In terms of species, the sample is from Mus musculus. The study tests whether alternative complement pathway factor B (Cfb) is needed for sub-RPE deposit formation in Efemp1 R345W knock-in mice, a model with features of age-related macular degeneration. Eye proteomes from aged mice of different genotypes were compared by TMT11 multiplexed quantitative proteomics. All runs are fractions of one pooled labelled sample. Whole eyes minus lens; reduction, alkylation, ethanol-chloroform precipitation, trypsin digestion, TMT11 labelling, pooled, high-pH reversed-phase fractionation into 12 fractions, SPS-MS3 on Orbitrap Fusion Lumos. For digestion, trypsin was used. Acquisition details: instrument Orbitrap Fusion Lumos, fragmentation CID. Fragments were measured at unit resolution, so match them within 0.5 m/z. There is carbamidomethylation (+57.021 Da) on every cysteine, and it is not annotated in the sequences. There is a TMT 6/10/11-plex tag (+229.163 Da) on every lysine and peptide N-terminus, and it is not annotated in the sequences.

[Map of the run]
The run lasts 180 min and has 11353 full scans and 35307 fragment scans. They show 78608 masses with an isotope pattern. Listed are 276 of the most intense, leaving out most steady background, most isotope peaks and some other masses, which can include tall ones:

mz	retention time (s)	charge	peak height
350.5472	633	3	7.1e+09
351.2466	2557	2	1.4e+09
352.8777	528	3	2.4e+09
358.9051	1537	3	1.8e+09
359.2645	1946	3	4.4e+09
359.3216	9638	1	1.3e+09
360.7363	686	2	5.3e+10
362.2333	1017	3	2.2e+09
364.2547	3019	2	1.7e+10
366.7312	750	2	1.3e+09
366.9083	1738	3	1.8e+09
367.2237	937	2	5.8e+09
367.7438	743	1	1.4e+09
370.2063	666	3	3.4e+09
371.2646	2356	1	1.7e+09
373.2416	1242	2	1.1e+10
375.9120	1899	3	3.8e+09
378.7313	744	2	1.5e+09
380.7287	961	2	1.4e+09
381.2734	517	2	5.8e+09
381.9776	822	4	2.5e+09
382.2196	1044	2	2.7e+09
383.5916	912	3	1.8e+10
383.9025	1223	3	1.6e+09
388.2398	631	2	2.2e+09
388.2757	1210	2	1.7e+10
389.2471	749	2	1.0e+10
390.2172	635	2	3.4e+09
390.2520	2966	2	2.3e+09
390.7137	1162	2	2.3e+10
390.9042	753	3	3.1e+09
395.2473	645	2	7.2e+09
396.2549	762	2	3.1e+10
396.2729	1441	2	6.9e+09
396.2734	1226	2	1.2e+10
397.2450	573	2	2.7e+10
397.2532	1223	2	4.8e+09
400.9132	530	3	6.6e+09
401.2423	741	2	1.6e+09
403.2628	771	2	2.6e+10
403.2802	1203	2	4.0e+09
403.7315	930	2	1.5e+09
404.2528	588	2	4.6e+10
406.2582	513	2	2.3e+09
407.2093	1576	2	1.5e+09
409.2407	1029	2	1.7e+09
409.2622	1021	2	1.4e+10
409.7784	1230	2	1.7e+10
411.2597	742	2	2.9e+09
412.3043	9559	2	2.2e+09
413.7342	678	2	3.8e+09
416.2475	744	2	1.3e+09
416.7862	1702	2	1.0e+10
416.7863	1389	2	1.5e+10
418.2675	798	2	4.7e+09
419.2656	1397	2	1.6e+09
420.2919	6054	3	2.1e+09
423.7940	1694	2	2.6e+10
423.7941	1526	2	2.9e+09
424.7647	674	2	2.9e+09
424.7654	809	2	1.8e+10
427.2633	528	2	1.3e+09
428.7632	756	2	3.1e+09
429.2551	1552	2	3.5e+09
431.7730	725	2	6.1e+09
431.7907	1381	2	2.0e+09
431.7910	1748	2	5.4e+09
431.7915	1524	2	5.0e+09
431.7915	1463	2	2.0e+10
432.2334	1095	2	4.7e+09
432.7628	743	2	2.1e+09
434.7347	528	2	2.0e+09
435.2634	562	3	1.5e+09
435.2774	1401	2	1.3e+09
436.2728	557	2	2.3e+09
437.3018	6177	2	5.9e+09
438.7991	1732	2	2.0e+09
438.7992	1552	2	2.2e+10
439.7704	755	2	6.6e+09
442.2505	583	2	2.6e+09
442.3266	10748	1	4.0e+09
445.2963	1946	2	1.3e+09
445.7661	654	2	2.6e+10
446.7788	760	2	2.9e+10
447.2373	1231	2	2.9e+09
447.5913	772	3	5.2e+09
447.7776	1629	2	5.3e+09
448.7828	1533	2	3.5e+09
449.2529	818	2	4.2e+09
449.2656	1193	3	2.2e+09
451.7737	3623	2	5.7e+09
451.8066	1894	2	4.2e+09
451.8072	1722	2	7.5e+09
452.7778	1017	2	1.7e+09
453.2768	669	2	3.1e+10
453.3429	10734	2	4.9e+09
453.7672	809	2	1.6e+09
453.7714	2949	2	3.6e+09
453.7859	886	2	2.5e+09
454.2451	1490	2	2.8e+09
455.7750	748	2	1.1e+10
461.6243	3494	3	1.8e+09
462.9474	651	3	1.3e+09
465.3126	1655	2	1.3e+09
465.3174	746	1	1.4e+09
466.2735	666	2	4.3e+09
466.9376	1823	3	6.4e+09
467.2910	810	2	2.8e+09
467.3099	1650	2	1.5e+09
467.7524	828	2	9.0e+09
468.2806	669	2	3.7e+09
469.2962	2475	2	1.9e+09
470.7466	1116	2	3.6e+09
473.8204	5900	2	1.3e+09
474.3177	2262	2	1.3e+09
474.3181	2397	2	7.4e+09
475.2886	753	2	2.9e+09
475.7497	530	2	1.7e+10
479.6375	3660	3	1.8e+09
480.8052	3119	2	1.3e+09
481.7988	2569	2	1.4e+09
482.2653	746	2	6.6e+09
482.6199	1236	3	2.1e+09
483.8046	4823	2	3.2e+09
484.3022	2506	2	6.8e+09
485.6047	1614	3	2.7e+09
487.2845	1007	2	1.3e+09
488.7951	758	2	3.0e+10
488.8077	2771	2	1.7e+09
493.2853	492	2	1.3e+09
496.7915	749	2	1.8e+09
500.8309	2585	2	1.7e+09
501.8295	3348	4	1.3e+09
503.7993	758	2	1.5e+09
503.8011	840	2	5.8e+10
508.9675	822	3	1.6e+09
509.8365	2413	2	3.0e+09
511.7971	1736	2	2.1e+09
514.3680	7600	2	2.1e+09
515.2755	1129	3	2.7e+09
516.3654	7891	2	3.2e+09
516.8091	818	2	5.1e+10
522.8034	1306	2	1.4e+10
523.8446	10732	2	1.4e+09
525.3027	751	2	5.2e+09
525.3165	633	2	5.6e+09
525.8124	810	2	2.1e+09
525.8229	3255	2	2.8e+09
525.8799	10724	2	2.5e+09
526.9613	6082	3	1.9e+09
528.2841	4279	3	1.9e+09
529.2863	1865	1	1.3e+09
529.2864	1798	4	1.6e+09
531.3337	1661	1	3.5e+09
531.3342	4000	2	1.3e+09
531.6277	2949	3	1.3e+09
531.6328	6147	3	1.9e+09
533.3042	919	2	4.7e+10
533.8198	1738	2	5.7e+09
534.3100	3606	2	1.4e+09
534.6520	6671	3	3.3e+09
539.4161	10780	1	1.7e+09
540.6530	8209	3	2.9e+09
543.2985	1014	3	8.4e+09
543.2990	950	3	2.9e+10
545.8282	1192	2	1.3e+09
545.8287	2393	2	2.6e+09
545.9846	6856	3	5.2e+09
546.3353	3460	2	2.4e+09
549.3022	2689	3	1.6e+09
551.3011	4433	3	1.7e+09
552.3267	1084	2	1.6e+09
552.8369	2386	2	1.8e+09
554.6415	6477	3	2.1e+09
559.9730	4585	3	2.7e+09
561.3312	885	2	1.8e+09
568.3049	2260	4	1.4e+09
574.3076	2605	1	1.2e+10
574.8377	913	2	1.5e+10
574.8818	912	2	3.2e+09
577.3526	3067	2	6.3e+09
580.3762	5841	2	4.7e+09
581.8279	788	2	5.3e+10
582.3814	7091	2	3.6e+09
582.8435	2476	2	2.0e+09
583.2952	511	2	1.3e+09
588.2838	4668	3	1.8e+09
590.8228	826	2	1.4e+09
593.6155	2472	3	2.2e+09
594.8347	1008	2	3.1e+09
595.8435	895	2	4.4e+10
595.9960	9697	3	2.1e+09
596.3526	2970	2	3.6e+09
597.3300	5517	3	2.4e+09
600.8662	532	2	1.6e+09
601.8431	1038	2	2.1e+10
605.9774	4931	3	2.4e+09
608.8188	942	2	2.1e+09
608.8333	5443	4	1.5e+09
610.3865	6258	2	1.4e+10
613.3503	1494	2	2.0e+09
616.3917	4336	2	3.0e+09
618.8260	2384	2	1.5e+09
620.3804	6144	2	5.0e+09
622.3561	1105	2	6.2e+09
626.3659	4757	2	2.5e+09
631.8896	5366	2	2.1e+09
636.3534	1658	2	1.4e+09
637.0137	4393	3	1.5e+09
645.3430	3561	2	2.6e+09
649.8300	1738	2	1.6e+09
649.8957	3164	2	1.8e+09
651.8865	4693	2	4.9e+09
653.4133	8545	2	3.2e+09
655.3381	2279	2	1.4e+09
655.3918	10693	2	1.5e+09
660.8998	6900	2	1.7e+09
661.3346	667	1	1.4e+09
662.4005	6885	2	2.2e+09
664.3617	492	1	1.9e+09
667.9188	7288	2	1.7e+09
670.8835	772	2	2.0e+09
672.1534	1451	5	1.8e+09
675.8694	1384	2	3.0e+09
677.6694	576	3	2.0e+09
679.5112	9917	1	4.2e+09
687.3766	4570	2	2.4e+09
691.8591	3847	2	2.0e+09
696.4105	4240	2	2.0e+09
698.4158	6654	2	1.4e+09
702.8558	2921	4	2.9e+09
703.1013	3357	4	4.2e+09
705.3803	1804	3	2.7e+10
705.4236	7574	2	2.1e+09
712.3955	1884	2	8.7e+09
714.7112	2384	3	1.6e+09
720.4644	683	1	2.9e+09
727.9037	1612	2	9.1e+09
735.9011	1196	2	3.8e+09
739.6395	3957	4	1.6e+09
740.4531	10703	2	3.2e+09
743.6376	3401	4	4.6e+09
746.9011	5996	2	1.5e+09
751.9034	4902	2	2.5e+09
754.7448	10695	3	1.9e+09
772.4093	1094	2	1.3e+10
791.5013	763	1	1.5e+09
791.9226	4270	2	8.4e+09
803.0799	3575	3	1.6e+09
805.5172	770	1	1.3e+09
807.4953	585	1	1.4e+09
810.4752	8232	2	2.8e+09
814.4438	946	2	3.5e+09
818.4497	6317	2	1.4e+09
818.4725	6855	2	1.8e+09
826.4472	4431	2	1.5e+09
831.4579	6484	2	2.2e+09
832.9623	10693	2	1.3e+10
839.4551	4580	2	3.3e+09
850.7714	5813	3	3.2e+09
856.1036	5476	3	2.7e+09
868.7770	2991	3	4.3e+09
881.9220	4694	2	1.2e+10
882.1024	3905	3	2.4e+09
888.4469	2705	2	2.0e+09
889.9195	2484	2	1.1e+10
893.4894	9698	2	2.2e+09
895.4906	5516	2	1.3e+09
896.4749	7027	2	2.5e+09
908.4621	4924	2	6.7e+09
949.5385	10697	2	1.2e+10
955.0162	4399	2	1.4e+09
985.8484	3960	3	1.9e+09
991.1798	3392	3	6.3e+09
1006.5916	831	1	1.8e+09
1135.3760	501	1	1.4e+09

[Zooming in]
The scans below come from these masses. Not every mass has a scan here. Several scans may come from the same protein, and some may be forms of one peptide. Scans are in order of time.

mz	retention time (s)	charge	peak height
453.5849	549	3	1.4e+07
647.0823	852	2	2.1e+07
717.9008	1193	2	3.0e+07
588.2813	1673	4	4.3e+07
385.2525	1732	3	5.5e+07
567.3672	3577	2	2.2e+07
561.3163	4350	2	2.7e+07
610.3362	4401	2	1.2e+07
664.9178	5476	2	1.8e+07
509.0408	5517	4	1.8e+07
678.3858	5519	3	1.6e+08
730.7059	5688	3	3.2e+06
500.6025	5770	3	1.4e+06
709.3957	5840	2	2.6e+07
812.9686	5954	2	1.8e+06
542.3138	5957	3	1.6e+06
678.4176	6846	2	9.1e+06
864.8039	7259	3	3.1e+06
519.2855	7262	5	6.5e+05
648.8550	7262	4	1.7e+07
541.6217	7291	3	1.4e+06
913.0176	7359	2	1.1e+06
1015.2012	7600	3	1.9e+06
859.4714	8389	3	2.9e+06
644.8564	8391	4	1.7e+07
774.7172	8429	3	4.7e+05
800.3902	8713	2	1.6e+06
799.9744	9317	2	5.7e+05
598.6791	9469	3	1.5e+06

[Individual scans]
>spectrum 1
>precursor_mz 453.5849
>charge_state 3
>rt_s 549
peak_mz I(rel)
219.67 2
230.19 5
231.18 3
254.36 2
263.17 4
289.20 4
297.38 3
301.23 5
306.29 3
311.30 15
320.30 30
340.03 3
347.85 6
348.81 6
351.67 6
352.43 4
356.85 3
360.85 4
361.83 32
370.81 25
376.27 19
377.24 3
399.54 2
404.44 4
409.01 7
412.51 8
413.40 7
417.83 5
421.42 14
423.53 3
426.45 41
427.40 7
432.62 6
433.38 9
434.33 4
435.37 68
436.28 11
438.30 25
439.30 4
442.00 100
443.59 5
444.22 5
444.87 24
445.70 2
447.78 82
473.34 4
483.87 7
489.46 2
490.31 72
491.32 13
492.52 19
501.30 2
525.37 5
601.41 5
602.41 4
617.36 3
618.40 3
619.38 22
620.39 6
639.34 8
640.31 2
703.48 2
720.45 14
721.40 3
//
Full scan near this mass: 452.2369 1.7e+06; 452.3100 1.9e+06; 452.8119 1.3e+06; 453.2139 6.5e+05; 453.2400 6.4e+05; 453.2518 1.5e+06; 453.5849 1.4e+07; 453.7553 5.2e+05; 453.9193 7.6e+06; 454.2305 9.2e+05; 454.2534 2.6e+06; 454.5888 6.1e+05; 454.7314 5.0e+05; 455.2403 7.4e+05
Labelled peaks:
- 376.27: y_1 +K
- 490.31: y_2 +N
- 619.38: y_3 +E
- 720.45: y_4 +T
- 301.23: b_1 +A
- 438.30: b_2 +H
- 525.37: b_3 +S
- 639.34: b_4 +N
- 320.30: b_4²⁺
- 370.81: b_5²⁺ +T
- 435.37: b_6²⁺ +E
- 492.52: b_7²⁺ +N
- 601.41: y_3-H2O
- 311.30: b_4-H2O²⁺
- 361.83: b_5-H2O²⁺
- 426.45: b_6-H2O²⁺
- 447.78: p-H2O³⁺
- 377.24: y_1 iso1
- 439.30: b_2 iso1
- 491.32: y_2 iso1
- 620.39: y_3 iso1
- 640.31: b_4 iso1
- 721.40: y_4 iso1
Top hit: AHSNTENK (very strong)

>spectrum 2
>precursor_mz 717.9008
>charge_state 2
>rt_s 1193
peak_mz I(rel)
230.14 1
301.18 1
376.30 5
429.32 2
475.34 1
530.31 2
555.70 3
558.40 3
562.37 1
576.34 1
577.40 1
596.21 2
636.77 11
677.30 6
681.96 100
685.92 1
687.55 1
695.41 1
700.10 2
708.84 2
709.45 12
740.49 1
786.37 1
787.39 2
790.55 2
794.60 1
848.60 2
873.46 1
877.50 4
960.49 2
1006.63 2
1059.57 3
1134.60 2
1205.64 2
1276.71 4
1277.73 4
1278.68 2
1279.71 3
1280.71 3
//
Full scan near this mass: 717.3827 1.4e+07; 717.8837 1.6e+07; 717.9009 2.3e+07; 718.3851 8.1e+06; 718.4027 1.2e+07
Labelled peaks:
- 376.30: y_1 +K
- 475.34: y_2 +V
- 562.37: y_3 +S
- 877.50: y_6 +SNN
- 1134.60: y_8 +QE
- 429.32: b_2 +AQ
- 558.40: b_3 +E
- 873.46: b_6 +SNN
- 960.49: b_7 +S
- 1059.57: b_8 +V
- 530.31: a_3
- 708.84: p-H2O²⁺
Top hit: AQESNNSVK (very strong)

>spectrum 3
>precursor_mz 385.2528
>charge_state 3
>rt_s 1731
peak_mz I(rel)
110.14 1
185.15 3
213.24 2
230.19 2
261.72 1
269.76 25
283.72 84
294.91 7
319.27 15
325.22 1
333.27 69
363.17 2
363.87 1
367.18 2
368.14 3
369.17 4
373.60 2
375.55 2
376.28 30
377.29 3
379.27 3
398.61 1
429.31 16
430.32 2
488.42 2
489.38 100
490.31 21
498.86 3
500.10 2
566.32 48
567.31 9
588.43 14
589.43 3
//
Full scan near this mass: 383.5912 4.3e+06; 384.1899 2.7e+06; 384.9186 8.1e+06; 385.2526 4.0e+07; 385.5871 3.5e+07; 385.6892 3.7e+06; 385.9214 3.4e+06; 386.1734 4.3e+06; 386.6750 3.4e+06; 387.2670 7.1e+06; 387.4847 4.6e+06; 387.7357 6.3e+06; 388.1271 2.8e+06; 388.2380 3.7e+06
Labelled peaks:
- 376.28: y_1 +K
- 489.38: y_2 +I
- 588.43: y_3 +V
- 294.91: y_3²⁺
- 363.17: y_4²⁺ +H
- 429.31: b_3 +GAA
- 566.32: b_4 +H
- 283.72: b_4²⁺
- 333.27: b_5²⁺ +V
- 379.27: p-H2O³⁺
- 377.29: y_1 iso1
- 430.32: b_3 iso1
- 490.31: y_2 iso1
- 567.31: b_4 iso1
- 589.43: y_3 iso1
Top hit: GAAHVIK (very strong)

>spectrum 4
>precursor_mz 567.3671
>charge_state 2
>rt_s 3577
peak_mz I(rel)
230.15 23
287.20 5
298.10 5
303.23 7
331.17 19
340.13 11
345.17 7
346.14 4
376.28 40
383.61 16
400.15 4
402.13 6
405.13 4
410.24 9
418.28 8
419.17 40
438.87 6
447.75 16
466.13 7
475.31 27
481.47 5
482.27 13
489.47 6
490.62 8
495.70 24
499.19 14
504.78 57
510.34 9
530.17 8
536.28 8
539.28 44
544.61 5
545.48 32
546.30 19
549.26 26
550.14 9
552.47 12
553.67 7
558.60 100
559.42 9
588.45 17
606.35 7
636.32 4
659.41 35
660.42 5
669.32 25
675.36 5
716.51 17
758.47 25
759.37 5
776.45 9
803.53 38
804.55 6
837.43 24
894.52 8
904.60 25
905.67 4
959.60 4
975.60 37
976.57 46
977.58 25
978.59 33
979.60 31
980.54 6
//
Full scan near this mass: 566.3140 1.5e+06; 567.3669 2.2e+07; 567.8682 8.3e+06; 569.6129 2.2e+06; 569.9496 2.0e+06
Labelled peaks:
- 376.28: y_1 +K
- 588.45: y_3 +LV
- 716.51: y_5 +GA
- 803.53: y_6 +S
- 331.17: b_1 +T
- 418.28: b_2 +S
- 758.47: b_6
- 400.15: b_2-H2O
- 303.23: a_1
- 475.31: b_3 or y_2
- 659.41: y_4 or b_5
- 558.60: p-H2O²⁺
- 759.37: b_6 iso1
- 804.55: y_6 iso1
Top hit: TSGALVK (very strong)

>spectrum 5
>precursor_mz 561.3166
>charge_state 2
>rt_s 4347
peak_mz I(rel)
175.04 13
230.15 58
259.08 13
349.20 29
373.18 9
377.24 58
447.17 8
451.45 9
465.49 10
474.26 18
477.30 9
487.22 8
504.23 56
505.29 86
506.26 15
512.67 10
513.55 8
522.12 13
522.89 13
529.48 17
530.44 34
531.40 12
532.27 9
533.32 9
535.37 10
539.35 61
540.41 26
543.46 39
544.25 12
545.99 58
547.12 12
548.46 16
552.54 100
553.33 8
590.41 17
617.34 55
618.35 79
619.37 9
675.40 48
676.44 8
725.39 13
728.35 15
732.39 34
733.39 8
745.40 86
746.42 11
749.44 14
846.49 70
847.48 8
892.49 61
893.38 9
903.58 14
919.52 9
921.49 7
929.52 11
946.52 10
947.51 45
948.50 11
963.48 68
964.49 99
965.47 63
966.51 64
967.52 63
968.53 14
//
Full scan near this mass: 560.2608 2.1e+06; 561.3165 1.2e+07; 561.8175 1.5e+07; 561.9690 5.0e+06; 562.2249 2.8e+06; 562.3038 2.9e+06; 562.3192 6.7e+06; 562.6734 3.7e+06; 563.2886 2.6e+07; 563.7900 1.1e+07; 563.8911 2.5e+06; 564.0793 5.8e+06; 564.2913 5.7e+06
Labelled peaks:
- 175.04: y_1 +R
- 447.17: y_4 +GNT
- 504.23: y_5 +G
- 617.34: y_6 +L
- 745.40: y_7 +Q
- 377.24: b_1 +F
- 505.29: b_2 +Q
- 618.35: b_3 +L
- 675.40: b_4 +G
- 732.39: b_5 +G
- 846.49: b_6 +N
- 947.51: b_7 +T
- 728.35: y_7-NH3
- 929.52: b_7-H2O
- 349.20: a_1
- 477.30: a_2
- 590.41: a_3
- 919.52: a_7
- 373.18: y_3-NH3 or y_7²⁺
- 487.22: b_2-H2O or y_5-NH3
- 552.54: p-H2O²⁺
- 506.26: b_2 iso1
- 619.37: b_3 iso1
- 676.44: b_4 iso1
- 733.39: b_5 iso1
- 746.42: y_7 iso1
- 847.48: b_6 iso1
- 948.50: b_7 iso1
Top hit: FQLGGNTR (very strong)

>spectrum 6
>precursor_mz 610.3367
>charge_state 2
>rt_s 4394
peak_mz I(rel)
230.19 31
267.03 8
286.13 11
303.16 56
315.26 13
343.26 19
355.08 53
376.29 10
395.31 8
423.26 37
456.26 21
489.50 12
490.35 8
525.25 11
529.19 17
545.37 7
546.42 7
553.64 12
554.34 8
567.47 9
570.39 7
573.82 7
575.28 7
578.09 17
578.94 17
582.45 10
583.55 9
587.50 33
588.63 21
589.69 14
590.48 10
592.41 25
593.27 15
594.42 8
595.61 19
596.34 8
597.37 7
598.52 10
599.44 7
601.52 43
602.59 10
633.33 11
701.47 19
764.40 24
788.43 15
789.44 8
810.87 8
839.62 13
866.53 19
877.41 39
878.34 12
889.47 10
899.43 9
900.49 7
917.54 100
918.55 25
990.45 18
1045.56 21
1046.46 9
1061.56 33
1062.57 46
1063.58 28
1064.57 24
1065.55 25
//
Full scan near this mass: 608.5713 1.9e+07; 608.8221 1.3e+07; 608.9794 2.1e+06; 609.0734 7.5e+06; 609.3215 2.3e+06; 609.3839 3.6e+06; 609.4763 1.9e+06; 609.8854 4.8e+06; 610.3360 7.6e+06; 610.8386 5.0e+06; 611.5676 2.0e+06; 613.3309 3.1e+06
Labelled peaks:
- 303.16: y_2 +QR
- 633.33: y_5 +NSE
- 764.40: y_6 +M
- 877.41: y_7 +L
- 343.26: b_1 +L
- 456.26: b_2 +L
- 587.50: b_3 +M
- 701.47: b_4 +N
- 788.43: b_5 +S
- 917.54: b_6 +E
- 1045.56: b_7 +Q
- 286.13: y_2-NH3
- 570.39: b_3-NH3
- 899.43: b_6-H2O
- 315.26: a_1
- 889.47: a_6
- 601.52: p-H2O²⁺
- 789.44: b_5 iso1
- 878.34: y_7 iso1
- 918.55: b_6 iso1
- 1046.46: b_7 iso1
Top hit: LLMNSEQR (very strong)

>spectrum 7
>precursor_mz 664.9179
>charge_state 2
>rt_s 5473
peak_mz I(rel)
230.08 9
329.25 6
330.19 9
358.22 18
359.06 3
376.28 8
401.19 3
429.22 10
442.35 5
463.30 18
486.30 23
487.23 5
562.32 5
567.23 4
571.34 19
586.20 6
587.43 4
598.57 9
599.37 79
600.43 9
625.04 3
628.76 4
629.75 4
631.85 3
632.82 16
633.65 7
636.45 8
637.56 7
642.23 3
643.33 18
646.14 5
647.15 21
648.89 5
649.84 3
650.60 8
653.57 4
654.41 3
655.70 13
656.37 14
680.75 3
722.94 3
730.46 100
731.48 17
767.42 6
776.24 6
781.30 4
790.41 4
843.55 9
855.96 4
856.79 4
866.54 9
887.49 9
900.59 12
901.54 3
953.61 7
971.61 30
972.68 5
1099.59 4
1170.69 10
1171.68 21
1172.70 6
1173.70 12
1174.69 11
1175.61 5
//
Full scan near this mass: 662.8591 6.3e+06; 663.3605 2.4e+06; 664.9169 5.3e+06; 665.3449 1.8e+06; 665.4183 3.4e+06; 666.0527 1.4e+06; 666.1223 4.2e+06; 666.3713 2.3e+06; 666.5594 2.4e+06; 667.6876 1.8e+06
Labelled peaks:
- 376.28: y_1 +K
- 463.30: y_2 +S
- 562.32: y_3 +V
- 730.46: y_5 +PA
- 843.55: y_6 +L
- 900.59: y_7 +G
- 971.61: y_8 +A
- 358.22: b_1 +Q
- 429.22: b_2 +A
- 486.30: b_3 +G
- 599.37: b_4 +L
- 767.42: b_6 +PA
- 866.54: b_7 +V
- 330.19: a_1
- 401.19: a_2
- 571.34: a_4
- 359.06: b_1 iso1
- 487.23: b_3 iso1
- 600.43: b_4 iso1
- 731.48: y_5 iso1
- 901.54: y_7 iso1
- 972.68: y_8 iso1
Top hit: QAGLPAVSK (very strong)

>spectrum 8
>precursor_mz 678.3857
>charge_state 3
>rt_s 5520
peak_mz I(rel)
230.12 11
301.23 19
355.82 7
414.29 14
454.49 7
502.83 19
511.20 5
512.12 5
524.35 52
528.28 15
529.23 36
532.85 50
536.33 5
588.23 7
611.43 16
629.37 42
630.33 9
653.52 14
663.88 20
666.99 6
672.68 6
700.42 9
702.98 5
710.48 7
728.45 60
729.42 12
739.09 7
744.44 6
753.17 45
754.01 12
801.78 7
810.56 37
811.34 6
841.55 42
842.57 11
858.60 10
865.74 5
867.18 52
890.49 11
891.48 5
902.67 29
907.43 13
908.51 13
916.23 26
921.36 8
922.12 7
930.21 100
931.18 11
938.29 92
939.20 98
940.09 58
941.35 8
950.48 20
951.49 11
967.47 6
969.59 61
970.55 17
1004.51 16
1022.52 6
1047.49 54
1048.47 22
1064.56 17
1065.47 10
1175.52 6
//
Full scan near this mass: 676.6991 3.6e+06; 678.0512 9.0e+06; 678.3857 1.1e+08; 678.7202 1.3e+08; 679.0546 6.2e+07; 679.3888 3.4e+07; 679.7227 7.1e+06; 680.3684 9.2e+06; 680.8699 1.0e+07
Labelled peaks:
- 529.23: y_4
- 967.47: y_8
- 1064.56: y_9 +P
- 532.85: y_9²⁺
- 653.52: y_11²⁺ +LQ
- 702.98: y_12²⁺ +V
- 502.83: y_13³⁺ +T
- 810.56: y_14²⁺ +N
- 867.18: y_15²⁺ +I
- 301.23: b_1 +A
- 414.29: b_2 +I
- 528.28: b_3 +N
- 629.37: b_4 +T
- 728.45: b_5 +V
- 841.55: b_6 +L
- 969.59: b_7 +Q
- 753.17: b_12²⁺
- 865.74: b_14²⁺ +PQ
- 930.21: b_15²⁺ +E
- 950.48: y_8-NH3
- 611.43: b_4-H2O
- 710.48: b_5-H2O
- 700.42: a_5
- 672.68: p-H2O³⁺
- 630.33: b_4 iso1
- 729.42: b_5 iso1
- 842.57: b_6 iso1
- 951.49: y_8-NH3 iso1
- 970.55: b_7 iso1
- 1065.47: y_9 iso1
Top hit: AINTVLQPPANRPQER (very strong)

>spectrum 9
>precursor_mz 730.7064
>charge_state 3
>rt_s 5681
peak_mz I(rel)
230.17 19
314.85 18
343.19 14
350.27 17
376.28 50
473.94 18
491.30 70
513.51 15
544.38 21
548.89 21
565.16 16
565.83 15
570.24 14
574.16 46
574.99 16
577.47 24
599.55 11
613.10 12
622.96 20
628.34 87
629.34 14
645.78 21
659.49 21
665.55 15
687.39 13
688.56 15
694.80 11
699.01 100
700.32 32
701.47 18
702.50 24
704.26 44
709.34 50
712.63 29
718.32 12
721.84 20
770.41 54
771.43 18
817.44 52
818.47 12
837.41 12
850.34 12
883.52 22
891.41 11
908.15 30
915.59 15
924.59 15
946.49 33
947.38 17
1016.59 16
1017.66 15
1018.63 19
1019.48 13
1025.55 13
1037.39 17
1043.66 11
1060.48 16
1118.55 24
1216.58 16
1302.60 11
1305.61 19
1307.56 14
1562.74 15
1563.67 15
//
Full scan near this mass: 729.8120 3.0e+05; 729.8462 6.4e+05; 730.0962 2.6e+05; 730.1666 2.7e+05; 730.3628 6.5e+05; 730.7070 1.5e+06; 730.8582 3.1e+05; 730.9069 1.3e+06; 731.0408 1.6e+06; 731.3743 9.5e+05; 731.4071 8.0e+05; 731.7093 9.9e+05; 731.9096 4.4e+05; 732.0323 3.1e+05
Labelled peaks:
- 376.28: y_1 +K
- 491.30: y_2 +D
- 628.34: y_3 +H
- 314.85: y_3²⁺
- 350.27: y_4²⁺ +A
- 770.41: y_5 +A
- 883.52: y_6 +I
- 1043.66: y_7 +C
- 565.83: y_8²⁺ +S
- 622.96: y_9²⁺ +N
- 544.38: b_3 +NSL
- 704.26: b_4 +C
- 817.44: b_5 +I
- 946.49: b_6 +E
- 473.94: b_6²⁺
- 1060.48: b_7 +N
- 574.16: b_8²⁺ +S
- 1307.56: b_9 +C
- 1562.74: b_12 +IAA
- 850.34: b_13²⁺ +H
- 908.15: b_14²⁺ +D
- 1025.55: y_7-H2O
- 687.39: y_10²⁺ or b_4-NH3
- 629.34: y_3 iso1
- 771.43: y_5 iso1
- 818.47: b_5 iso1
- 947.38: b_6 iso1
- 1563.67: b_12 iso1
Top hit: NSLCIENSCIAAHDK (very strong)

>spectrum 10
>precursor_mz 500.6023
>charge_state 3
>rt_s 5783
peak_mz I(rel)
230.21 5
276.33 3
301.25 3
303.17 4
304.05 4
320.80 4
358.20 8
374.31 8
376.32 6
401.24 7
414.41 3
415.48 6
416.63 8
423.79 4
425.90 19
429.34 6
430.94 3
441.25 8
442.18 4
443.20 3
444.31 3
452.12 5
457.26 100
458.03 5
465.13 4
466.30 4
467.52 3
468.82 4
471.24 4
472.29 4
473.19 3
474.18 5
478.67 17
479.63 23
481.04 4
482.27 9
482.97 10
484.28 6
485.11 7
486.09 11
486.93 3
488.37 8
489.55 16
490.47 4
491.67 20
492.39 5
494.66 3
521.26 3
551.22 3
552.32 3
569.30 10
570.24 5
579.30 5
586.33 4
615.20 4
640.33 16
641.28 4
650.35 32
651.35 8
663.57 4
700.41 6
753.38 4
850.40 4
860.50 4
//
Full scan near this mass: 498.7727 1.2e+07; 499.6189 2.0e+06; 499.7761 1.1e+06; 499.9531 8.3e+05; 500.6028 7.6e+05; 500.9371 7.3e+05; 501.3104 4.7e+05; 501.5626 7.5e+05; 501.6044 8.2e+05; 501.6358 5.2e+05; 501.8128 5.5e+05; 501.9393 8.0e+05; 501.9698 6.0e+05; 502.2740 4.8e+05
Labelled peaks:
- 441.25: y_3 +HER
- 569.30: y_4 +Q
- 640.33: y_5 +A
- 753.38: y_6 +L
- 850.40: y_7 +P
- 425.90: y_7²⁺
- 579.30: b_2 +YW
- 650.35: b_3 +A
- 860.50: b_5 +PL
- 457.26: b_6-H2O²⁺
- 570.24: y_4 iso1
- 641.28: y_5 iso1
- 651.35: b_3 iso1
Top hit: YWAPLAQHER (very strong)

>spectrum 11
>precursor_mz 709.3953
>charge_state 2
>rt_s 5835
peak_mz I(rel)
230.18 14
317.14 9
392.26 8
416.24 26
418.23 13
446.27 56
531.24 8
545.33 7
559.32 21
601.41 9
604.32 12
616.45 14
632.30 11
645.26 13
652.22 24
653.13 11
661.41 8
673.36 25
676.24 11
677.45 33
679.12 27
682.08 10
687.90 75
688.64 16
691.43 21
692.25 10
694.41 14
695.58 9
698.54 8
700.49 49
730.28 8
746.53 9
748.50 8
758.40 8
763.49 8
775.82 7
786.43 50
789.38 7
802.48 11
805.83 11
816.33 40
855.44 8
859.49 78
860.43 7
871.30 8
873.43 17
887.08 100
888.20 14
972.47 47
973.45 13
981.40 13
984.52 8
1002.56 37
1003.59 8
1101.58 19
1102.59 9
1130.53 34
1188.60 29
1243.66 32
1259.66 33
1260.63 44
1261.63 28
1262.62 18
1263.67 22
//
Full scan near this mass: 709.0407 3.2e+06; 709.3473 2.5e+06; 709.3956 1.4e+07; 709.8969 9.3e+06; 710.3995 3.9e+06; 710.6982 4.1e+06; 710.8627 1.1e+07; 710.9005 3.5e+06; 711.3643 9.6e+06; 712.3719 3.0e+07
Labelled peaks:
- 416.24: y_3 +QIR
- 545.33: y_4 +E
- 632.30: y_5 +S
- 802.48: y_7 +GL
- 859.49: y_8 +G
- 972.47: y_9 +I
- 1101.58: y_10 +E
- 317.14: b_1 +S
- 446.27: b_2 +E
- 559.32: b_3 +I
- 616.45: b_4 +G
- 673.36: b_5 +G
- 786.43: b_6 +L
- 873.43: b_7 +S
- 1002.56: b_8 +E
- 1130.53: b_9 +Q
- 1243.66: b_10 +I
- 855.44: b_7-H2O
- 984.52: b_8-H2O
- 418.23: a_2
- 531.24: a_3
- 758.40: a_6
- 700.49: p-H2O²⁺
- 860.43: y_8 iso1
- 973.45: y_9 iso1
- 1003.59: b_8 iso1
- 1102.59: y_10 iso1
Top hit: SEIGGLSEQIR (very strong)

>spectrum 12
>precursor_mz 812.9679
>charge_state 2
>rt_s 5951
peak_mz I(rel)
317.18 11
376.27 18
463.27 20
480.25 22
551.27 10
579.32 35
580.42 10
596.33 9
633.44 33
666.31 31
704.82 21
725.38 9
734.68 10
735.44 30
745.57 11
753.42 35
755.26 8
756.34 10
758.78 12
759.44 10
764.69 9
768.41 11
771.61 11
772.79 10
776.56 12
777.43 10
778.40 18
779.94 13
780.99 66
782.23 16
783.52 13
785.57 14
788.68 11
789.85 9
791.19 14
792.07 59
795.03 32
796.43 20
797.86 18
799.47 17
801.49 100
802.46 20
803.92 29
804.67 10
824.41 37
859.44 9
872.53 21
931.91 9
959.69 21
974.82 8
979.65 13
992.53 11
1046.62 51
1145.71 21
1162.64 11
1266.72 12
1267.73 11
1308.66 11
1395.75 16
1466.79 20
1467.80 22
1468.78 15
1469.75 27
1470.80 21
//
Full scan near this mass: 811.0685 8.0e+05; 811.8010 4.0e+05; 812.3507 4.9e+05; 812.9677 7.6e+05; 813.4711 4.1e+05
Labelled peaks:
- 376.27: y_1 +K
- 463.27: y_2 +S
- 633.44: y_4 +GL
- 801.49: y_6 +PA
- 872.53: y_7 +A
- 959.69: y_8 +S
- 1046.62: y_9 +S
- 1145.71: y_10 +V
- 1308.66: y_11 +Y
- 317.18: b_1 +S
- 480.25: b_2 +Y
- 579.32: b_3 +V
- 666.31: b_4 +S
- 753.42: b_5 +S
- 824.41: b_6 +A
- 992.53: b_8 +PA
- 1162.64: b_10 +GL
- 783.52: y_6-H2O
- 735.44: b_5-H2O
- 551.27: a_3
- 725.38: a_5
- 796.43: a_6
- 803.92: p-H2O²⁺
- 580.42: b_3 iso1
- 802.46: y_6 iso1
Top hit: SYVSSAPAGLSK (very strong)

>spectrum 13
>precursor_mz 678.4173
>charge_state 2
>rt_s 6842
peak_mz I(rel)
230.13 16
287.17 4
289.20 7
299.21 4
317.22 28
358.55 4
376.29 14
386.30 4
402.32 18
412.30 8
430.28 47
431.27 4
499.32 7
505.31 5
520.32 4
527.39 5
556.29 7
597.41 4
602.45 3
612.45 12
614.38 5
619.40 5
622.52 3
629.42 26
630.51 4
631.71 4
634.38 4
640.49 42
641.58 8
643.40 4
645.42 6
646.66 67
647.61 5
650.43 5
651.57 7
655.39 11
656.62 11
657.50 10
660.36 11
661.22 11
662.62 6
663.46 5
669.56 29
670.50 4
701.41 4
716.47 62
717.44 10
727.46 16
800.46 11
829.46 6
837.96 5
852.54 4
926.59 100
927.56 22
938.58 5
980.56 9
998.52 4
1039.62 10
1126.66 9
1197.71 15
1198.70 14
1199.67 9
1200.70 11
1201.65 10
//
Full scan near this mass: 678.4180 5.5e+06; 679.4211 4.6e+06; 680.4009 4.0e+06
Labelled peaks:
- 376.29: y_1 +K
- 505.31: y_2 +E
- 619.40: y_3 +N
- 716.47: y_4 +P
- 829.46: y_5 +L
- 926.59: y_6 +P
- 1039.62: y_7 +L
- 520.32: y_7²⁺
- 317.22: b_1 +S
- 430.28: b_2 +L
- 527.39: b_3 +P
- 640.49: b_4 +L
- 980.56: b_7 +PNE
- 412.30: b_2-H2O
- 622.52: b_4-H2O
- 289.20: a_1
- 402.32: a_2
- 499.32: a_3
- 612.45: a_4
- 669.56: p-H2O²⁺
- 431.27: b_2 iso1
- 641.58: b_4 iso1
- 717.44: y_4 iso1
- 927.56: y_6 iso1
Top hit: SLPLPNEK (very strong)

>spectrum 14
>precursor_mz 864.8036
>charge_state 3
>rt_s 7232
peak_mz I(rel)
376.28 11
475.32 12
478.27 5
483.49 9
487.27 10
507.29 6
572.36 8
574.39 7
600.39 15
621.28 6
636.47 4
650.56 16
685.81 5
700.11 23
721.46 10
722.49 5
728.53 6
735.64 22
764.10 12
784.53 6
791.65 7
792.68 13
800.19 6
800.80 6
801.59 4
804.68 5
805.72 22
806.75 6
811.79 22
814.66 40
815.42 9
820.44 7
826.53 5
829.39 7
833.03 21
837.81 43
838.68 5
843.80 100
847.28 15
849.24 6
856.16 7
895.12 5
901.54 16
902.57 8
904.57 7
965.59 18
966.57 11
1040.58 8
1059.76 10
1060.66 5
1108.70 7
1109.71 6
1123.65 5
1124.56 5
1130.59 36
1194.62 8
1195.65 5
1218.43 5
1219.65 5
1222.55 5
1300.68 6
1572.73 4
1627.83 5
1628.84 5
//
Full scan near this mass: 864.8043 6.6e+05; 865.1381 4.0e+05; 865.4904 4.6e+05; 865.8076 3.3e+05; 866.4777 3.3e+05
Labelled peaks:
- 376.28: y_1 +K
- 475.32: y_2 +V
- 574.39: y_3 +V
- 721.46: y_4 +F
- 965.59: y_6 +PM(ox)
- 483.49: y_6²⁺
- 1123.65: y_8 +GT
- 1194.62: y_9 +A
- 826.53: b_5
- 478.27: b_6²⁺ +E
- 650.56: b_9²⁺ +ESQ
- 700.11: b_10²⁺ +V
- 735.64: b_11²⁺ +A
- 764.10: b_12²⁺ +G
- 1627.83: b_13 +T
- 814.66: b_13²⁺
- 1059.76: b_17²⁺
- 722.49: y_4 iso1
- 966.57: y_6 iso1
- 1195.65: y_9 iso1
- 1628.84: b_13 iso1
Top hit: RGHVFEESQVAGTPM(ox)FVVK (very strong)

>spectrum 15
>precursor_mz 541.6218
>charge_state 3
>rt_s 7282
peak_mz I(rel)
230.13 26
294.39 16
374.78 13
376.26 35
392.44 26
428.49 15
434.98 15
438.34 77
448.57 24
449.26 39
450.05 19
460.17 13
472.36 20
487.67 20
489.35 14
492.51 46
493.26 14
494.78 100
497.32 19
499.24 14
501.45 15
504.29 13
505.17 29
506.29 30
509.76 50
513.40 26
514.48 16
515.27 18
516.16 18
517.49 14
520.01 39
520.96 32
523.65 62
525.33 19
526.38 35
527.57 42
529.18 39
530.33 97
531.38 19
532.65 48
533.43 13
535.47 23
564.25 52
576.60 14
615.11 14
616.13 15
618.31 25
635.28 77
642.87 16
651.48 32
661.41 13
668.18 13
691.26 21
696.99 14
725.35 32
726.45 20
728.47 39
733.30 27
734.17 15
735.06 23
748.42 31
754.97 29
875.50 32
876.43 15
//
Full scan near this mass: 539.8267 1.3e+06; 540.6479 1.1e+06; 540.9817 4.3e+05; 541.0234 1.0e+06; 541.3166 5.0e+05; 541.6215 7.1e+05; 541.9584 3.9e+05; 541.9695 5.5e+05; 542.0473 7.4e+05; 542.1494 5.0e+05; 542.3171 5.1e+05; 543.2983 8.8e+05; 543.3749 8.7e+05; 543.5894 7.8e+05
Labelled peaks:
- 564.25: y_4
- 635.28: y_5 +A
- 748.42: y_6 +L
- 374.78: y_6²⁺
- 448.57: y_7²⁺ +F
- 576.60: y_10²⁺ +AQG
- 472.36: b_2 +EL
- 728.47: b_5 +AQG
- 875.50: b_6 +F
- 438.34: b_6²⁺
- 494.78: b_7²⁺ +L
- 530.33: b_8²⁺ +A
- 651.48: b_10²⁺ +NQ
- 725.35: b_11²⁺ +M(ox)
- 618.31: y_5-NH3
- 525.33: b_3-H2O
- 876.43: b_6 iso1
Top hit: ELAQGFLANQM(ox)R (very strong)

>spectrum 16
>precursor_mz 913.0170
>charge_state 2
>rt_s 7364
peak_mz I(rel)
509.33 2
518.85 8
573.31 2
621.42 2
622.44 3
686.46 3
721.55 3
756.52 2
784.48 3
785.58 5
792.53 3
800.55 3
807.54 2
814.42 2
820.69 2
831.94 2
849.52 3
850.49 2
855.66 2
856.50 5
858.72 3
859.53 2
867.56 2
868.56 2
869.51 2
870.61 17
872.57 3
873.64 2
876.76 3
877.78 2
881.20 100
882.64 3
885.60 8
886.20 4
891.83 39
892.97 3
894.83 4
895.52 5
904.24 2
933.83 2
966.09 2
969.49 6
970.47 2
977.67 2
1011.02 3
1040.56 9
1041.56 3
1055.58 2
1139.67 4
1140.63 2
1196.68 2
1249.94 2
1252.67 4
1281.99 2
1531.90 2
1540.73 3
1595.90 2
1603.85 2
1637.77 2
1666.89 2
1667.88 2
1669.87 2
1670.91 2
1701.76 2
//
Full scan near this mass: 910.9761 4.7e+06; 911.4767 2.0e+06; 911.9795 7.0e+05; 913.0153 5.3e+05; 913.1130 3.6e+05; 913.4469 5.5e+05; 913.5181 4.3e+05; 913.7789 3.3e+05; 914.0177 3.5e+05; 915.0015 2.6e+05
Labelled peaks:
- 621.42: y_4
- 784.48: y_5 +Y
- 969.49: y_7 +GQ
- 1040.56: y_8 +A
- 1139.67: y_9 +V
- 1252.67: y_10 +L
- 573.31: b_3 +PM(ox)V
- 686.46: b_4 +L
- 785.58: b_5 +V
- 856.50: b_6 +A
- 1041.56: b_8 +GQ
- 885.60: a_7
- 970.47: y_7 iso1
- 1140.63: y_9 iso1
Top hit: PM(ox)VLVAGQYSTGK (moderate) / P(ox)MVLVAGQYSTGK (very weak)
The peaks do not settle the modification site.

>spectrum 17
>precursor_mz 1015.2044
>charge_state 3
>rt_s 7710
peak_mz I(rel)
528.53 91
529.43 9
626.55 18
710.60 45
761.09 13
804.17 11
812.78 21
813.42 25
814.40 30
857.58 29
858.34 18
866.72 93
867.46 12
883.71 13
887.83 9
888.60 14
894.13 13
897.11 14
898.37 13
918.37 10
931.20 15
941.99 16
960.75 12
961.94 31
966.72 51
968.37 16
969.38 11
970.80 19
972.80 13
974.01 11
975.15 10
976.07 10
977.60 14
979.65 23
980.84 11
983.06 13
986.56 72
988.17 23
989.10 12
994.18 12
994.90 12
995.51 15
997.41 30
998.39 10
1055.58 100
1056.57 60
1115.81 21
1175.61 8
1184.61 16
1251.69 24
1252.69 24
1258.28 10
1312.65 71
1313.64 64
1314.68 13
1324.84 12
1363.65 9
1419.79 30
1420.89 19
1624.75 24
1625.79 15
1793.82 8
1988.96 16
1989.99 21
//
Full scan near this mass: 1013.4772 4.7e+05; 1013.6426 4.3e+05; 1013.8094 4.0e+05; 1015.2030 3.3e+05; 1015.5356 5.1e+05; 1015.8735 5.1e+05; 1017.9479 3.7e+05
Labelled peaks:
- 1055.58: y_8
- 528.53: y_8²⁺
- 1251.69: y_10 +PV
- 1419.79: y_12 +PA
- 710.60: y_12²⁺
- 761.09: y_13²⁺ +T
- 866.72: y_15²⁺ +PN
- 1115.81: y_20²⁺
- 1258.28: y_23²⁺ +PST
- 814.40: b_6
- 968.37: b_8 +PG
- 1184.61: b_10 +DT
- 1312.65: b_11 +Q
- 1624.75: b_14 +PNT
- 812.78: b_14²⁺
- 897.11: b_16²⁺ +PA
- 1988.96: b_18 +PV
- 995.51: b_18²⁺
- 857.58: y_15-H2O²⁺
- 626.55: y_10²⁺ or b_4
- 969.38: b_8 iso1
- 1056.57: y_8 iso1
- 1313.64: b_11 iso1
- 1420.89: y_12 iso1
- 1625.79: b_14 iso1
- 1989.99: b_18 iso1
Top hit: TPTPSTPGDTQPNTPAPVPPAEDGIK (strong)

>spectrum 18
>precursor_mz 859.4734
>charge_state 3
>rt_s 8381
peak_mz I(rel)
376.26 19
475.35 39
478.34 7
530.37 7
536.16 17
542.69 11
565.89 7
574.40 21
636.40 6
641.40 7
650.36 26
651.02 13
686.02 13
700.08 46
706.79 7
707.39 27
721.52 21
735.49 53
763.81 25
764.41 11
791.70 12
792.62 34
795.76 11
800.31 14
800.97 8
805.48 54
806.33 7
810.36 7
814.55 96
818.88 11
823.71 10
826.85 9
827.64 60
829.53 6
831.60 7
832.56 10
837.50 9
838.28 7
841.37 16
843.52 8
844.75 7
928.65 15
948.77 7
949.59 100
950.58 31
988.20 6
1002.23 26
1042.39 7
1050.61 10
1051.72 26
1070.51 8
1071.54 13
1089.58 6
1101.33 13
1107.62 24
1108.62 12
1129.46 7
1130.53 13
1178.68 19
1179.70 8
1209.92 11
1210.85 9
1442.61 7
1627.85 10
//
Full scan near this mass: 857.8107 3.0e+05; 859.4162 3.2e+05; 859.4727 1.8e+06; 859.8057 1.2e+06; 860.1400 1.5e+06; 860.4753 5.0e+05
Compared with scan 14, the neutral mass is about 15.99 Da lighter. The peaks in common include scan 14's b_11²⁺, b_12²⁺, b_13, b_13²⁺, y_1, y_2, y_3 and y_4. Moved by the same mass, divided by the ion's charge: that scan's b_17²⁺ to 1051.72, y_6 to 949.59, y_8 to 1107.62, y_9 to 1178.68.
Labelled peaks:
- 376.26: y_1 +K
- 475.35: y_2 +V
- 574.40: y_3 +V
- 721.52: y_4 +F
- 949.59: y_6 +PM
- 1050.61: y_7 +T
- 1107.62: y_8 +G
- 1178.68: y_9 +A
- 478.34: b_6²⁺
- 542.69: b_7²⁺ +E
- 650.36: b_9²⁺ +SQ
- 700.08: b_10²⁺ +V
- 735.49: b_11²⁺ +A
- 763.81: b_12²⁺ +G
- 1627.85: b_13 +T
- 814.55: b_13²⁺
- 928.65: b_15²⁺ +PM
- 1002.23: b_16²⁺ +F
- 1051.72: b_17²⁺ +V
- 1101.33: b_18²⁺ +V
- 1089.58: y_8-H2O
- 641.40: b_9-H2O²⁺
- 805.48: b_13-H2O²⁺
- 950.58: y_6 iso1
- 1108.62: y_8 iso1
- 1179.70: y_9 iso1
Top hit: RGHVFEESQVAGTPMFVVK (very strong)

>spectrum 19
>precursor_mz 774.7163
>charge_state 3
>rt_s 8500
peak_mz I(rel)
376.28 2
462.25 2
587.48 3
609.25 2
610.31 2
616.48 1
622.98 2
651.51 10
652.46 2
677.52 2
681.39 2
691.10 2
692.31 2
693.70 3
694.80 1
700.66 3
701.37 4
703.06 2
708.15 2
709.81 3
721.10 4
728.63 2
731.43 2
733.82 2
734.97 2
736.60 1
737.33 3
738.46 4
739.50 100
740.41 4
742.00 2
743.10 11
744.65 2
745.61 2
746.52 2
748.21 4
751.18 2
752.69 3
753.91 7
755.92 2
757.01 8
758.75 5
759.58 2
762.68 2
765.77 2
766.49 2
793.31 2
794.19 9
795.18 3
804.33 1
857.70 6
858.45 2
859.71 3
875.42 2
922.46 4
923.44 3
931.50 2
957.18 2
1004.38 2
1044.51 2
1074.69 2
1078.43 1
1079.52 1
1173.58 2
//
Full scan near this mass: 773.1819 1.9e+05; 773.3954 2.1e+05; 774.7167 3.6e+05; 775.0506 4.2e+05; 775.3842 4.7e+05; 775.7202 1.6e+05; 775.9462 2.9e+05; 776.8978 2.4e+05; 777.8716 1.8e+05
Labelled peaks:
- 737.33: y_7
- 794.19: y_8 +G
- 922.46: y_9 +Q
- 1044.51: b_7
- 651.51: b_10²⁺ +EAG
- 857.70: b_15²⁺
- 795.18: y_8 iso1
- 923.44: y_9 iso1
Top hit: QEELESVEAGVQGGAFEGTR (strong)

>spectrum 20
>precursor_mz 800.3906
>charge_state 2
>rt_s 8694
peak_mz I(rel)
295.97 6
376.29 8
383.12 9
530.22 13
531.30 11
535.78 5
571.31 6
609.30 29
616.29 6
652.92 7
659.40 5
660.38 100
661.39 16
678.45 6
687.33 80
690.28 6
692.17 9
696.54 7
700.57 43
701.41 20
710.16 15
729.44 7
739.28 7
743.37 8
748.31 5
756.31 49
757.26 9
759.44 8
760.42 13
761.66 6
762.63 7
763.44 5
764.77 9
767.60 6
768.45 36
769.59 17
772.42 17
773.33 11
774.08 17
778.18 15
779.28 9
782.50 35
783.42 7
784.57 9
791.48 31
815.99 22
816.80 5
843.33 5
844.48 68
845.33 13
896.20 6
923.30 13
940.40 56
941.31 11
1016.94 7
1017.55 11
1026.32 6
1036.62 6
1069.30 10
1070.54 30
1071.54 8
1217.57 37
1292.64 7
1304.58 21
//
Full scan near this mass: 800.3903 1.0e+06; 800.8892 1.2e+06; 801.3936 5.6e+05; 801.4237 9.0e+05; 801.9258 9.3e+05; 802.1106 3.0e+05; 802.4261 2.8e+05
Labelled peaks:
- 383.12: y_3 +SNY
- 530.22: y_4 +F
- 659.40: y_5 +E
- 756.31: y_6 +P
- 843.33: y_7 +S
- 940.40: y_8 +P
- 1069.30: y_9 +E
- 531.30: b_3 +LST
- 660.38: b_4 +E
- 844.48: b_6 +PS
- 1070.54: b_8 +PE
- 1217.57: b_9 +F
- 1304.58: b_10 +S
- 729.44: a_5
- 791.48: p-H2O²⁺
- 661.39: b_4 iso1
- 757.26: y_6 iso1
- 845.33: b_6 iso1
- 941.31: y_8 iso1
- 1071.54: b_8 iso1
Top hit: LSTEPSPEFSNY (very strong)

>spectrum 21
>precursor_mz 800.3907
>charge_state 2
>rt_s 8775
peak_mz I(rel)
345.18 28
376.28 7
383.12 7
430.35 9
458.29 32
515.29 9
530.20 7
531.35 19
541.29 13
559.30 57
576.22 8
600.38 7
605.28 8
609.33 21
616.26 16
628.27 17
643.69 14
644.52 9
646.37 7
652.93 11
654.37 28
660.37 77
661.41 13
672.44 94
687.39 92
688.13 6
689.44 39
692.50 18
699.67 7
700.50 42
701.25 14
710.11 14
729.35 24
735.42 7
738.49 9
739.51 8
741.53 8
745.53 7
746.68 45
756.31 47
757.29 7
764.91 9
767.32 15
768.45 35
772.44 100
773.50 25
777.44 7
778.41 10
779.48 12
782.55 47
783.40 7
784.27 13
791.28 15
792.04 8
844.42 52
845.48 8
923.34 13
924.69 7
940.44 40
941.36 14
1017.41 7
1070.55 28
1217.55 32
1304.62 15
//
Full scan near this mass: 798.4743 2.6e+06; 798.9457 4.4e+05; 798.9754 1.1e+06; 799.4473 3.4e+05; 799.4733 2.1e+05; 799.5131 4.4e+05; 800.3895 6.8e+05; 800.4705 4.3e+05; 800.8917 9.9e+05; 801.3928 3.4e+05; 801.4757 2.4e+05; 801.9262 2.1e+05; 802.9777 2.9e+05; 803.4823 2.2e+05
Same precursor as scan 20. Shared peaks include scan 20's b_6, b_8, b_9, b_10, y_3, y_4, y_6 and y_8.
Labelled peaks:
- 383.12: y_3 +SNY
- 530.20: y_4 +F
- 756.31: y_6 +PE
- 940.44: y_8 +PS
- 430.35: b_2 +LS
- 531.35: b_3 +T
- 660.37: b_4 +E
- 844.42: b_6 +PS
- 1070.55: b_8 +PE
- 1217.55: b_9 +F
- 1304.62: b_10 +S
- 923.34: y_8-NH3
- 729.35: a_5
- 791.28: p-H2O²⁺
- 661.41: b_4 iso1
- 845.48: b_6 iso1
- 941.36: y_8 iso1
Top hit: LSTEPSPEFSNY (very strong)

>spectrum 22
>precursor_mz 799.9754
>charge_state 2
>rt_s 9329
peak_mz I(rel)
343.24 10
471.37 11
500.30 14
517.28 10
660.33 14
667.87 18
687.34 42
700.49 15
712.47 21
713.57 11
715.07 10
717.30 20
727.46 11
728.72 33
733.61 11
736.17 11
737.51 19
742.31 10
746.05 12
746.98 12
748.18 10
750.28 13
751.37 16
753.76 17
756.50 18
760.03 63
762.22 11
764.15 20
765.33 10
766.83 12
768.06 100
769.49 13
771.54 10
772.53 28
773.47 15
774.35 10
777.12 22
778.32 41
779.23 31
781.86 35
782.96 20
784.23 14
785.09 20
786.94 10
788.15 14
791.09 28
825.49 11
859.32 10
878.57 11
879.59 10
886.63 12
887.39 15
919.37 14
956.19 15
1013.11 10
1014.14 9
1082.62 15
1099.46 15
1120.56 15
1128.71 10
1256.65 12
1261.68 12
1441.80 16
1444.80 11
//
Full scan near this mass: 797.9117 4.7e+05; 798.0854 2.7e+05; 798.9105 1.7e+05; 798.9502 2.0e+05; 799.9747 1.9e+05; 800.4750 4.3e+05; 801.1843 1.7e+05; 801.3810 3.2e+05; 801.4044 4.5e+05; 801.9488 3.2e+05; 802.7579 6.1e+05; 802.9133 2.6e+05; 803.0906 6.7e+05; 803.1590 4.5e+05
Labelled peaks:
- 517.28: y_4
- 887.39: y_7 +IQE
- 1128.71: y_9 +LQ
- 1256.65: y_10 +Q
- 343.24: b_1 +I
- 471.37: b_2 +Q
- 712.47: b_4 +LQ
- 825.49: b_5 +I
- 1082.62: b_7 +QE
- 500.30: y_4-NH3
- 791.09: p-H2O²⁺
- 713.57: b_4 iso1
Top hit: IQLQIQETLQR (weak)

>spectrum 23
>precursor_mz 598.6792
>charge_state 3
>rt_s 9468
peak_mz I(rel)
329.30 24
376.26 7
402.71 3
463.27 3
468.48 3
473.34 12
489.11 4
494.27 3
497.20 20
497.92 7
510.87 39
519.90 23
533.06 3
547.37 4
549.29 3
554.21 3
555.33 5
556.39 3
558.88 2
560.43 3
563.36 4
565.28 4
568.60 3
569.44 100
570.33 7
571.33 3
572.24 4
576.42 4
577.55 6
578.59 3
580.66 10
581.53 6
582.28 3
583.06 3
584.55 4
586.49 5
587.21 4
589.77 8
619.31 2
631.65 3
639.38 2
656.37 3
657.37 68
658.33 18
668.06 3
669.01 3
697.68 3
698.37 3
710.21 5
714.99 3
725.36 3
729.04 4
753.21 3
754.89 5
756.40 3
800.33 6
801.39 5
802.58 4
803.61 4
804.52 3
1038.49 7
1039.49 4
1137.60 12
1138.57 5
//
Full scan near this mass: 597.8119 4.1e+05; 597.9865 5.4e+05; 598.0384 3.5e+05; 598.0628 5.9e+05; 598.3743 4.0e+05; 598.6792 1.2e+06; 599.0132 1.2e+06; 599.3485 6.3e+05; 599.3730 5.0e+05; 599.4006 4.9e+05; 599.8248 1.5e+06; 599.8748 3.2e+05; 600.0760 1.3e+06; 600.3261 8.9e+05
Labelled peaks:
- 376.26: y_1 +K
- 473.34: y_2 +P
- 657.37: y_4 +PS
- 329.30: y_4²⁺
- 756.40: y_5 +V
- 1038.49: b_7
- 519.90: b_7²⁺
- 1137.60: b_8 +V
- 569.44: b_8²⁺
- 639.38: y_4-H2O
- 510.87: b_7-H2O²⁺
- 576.42: a_3
- 658.33: y_4 iso1
- 1039.49: b_7 iso1
- 1138.57: b_8 iso1
Top hit: IM(ox)NTFSVVPSPK (moderate)

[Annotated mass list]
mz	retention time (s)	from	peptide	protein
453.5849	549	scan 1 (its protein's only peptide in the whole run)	AHSNTENK	Tacc2 (rests on one peptide)
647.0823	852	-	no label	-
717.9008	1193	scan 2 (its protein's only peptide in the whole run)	AQESNNSVK	Trip4 (rests on one peptide)
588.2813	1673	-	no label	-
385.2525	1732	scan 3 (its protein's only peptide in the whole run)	GAAHVIK	Arhgap32 (rests on one peptide)
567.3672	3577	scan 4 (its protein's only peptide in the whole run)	TSGALVK	Pml (rests on one peptide)
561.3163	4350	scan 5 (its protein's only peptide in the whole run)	FQLGGNTR	Bles03 (rests on one peptide)
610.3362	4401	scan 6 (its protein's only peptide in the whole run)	LLMNSEQR	Camlg (rests on one peptide)
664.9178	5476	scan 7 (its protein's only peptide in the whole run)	QAGLPAVSK	Tcaf2 (rests on one peptide)
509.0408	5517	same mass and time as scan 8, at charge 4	AINTVLQPPANRPQER	Tgfbi
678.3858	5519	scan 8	AINTVLQPPANRPQER	Tgfbi
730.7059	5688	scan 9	NSLCIENSCIAAHDK	Tgfbi
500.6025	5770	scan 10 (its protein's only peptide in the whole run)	YWAPLAQHER	Ctnnd1 (rests on one peptide)
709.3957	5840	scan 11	SEIGGLSEQIR	Psmc6
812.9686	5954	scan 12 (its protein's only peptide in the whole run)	SYVSSAPAGLSK	Gramd4 (rests on one peptide)
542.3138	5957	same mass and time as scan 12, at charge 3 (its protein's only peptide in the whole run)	SYVSSAPAGLSK	Gramd4 (rests on one peptide)
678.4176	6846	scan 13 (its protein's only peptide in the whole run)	SLPLPNEK	Utp4 (rests on one peptide)
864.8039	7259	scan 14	RGHVFEESQVAGTPM(ox)FVVK	Eef2
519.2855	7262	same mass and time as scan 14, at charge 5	RGHVFEESQVAGTPM(ox)FVVK	Eef2
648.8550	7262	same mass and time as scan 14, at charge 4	RGHVFEESQVAGTPM(ox)FVVK	Eef2
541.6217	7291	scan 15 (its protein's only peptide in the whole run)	ELAQGFLANQM(ox)R	Rb1cc1 (rests on one peptide)
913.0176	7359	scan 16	PM(ox)VLVAGQYSTGK (site uncertain)	Ehd2
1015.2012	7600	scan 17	TPTPSTPGDTQPNTPAPVPPAEDGIK	Chd4
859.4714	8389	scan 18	RGHVFEESQVAGTPMFVVK	Eef2
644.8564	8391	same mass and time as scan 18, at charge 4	RGHVFEESQVAGTPMFVVK	Eef2
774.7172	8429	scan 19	QEELESVEAGVQGGAFEGTR	Ehd2
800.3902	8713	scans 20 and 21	LSTEPSPEFSNY	Rtn4
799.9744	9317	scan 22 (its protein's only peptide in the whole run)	IQLQIQETLQR (only a guess)	Nup155, if the peptide is right (rests on one peptide)
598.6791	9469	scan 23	IM(ox)NTFSVVPSPK (uncertain)	-

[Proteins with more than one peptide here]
- Scans 8 and 9: 2 peptides of Transforming growth factor-beta-induced protein ig-h3 (Tgfbi, P82198). These scans cover residues 470-484 and 627-642 of its 683 residues.
- Scans 16 and 19: 2 peptides of EH domain-containing protein 2 (Ehd2, Q8BH64). These scans cover residues 59-71 and 399-418 of its 543 residues.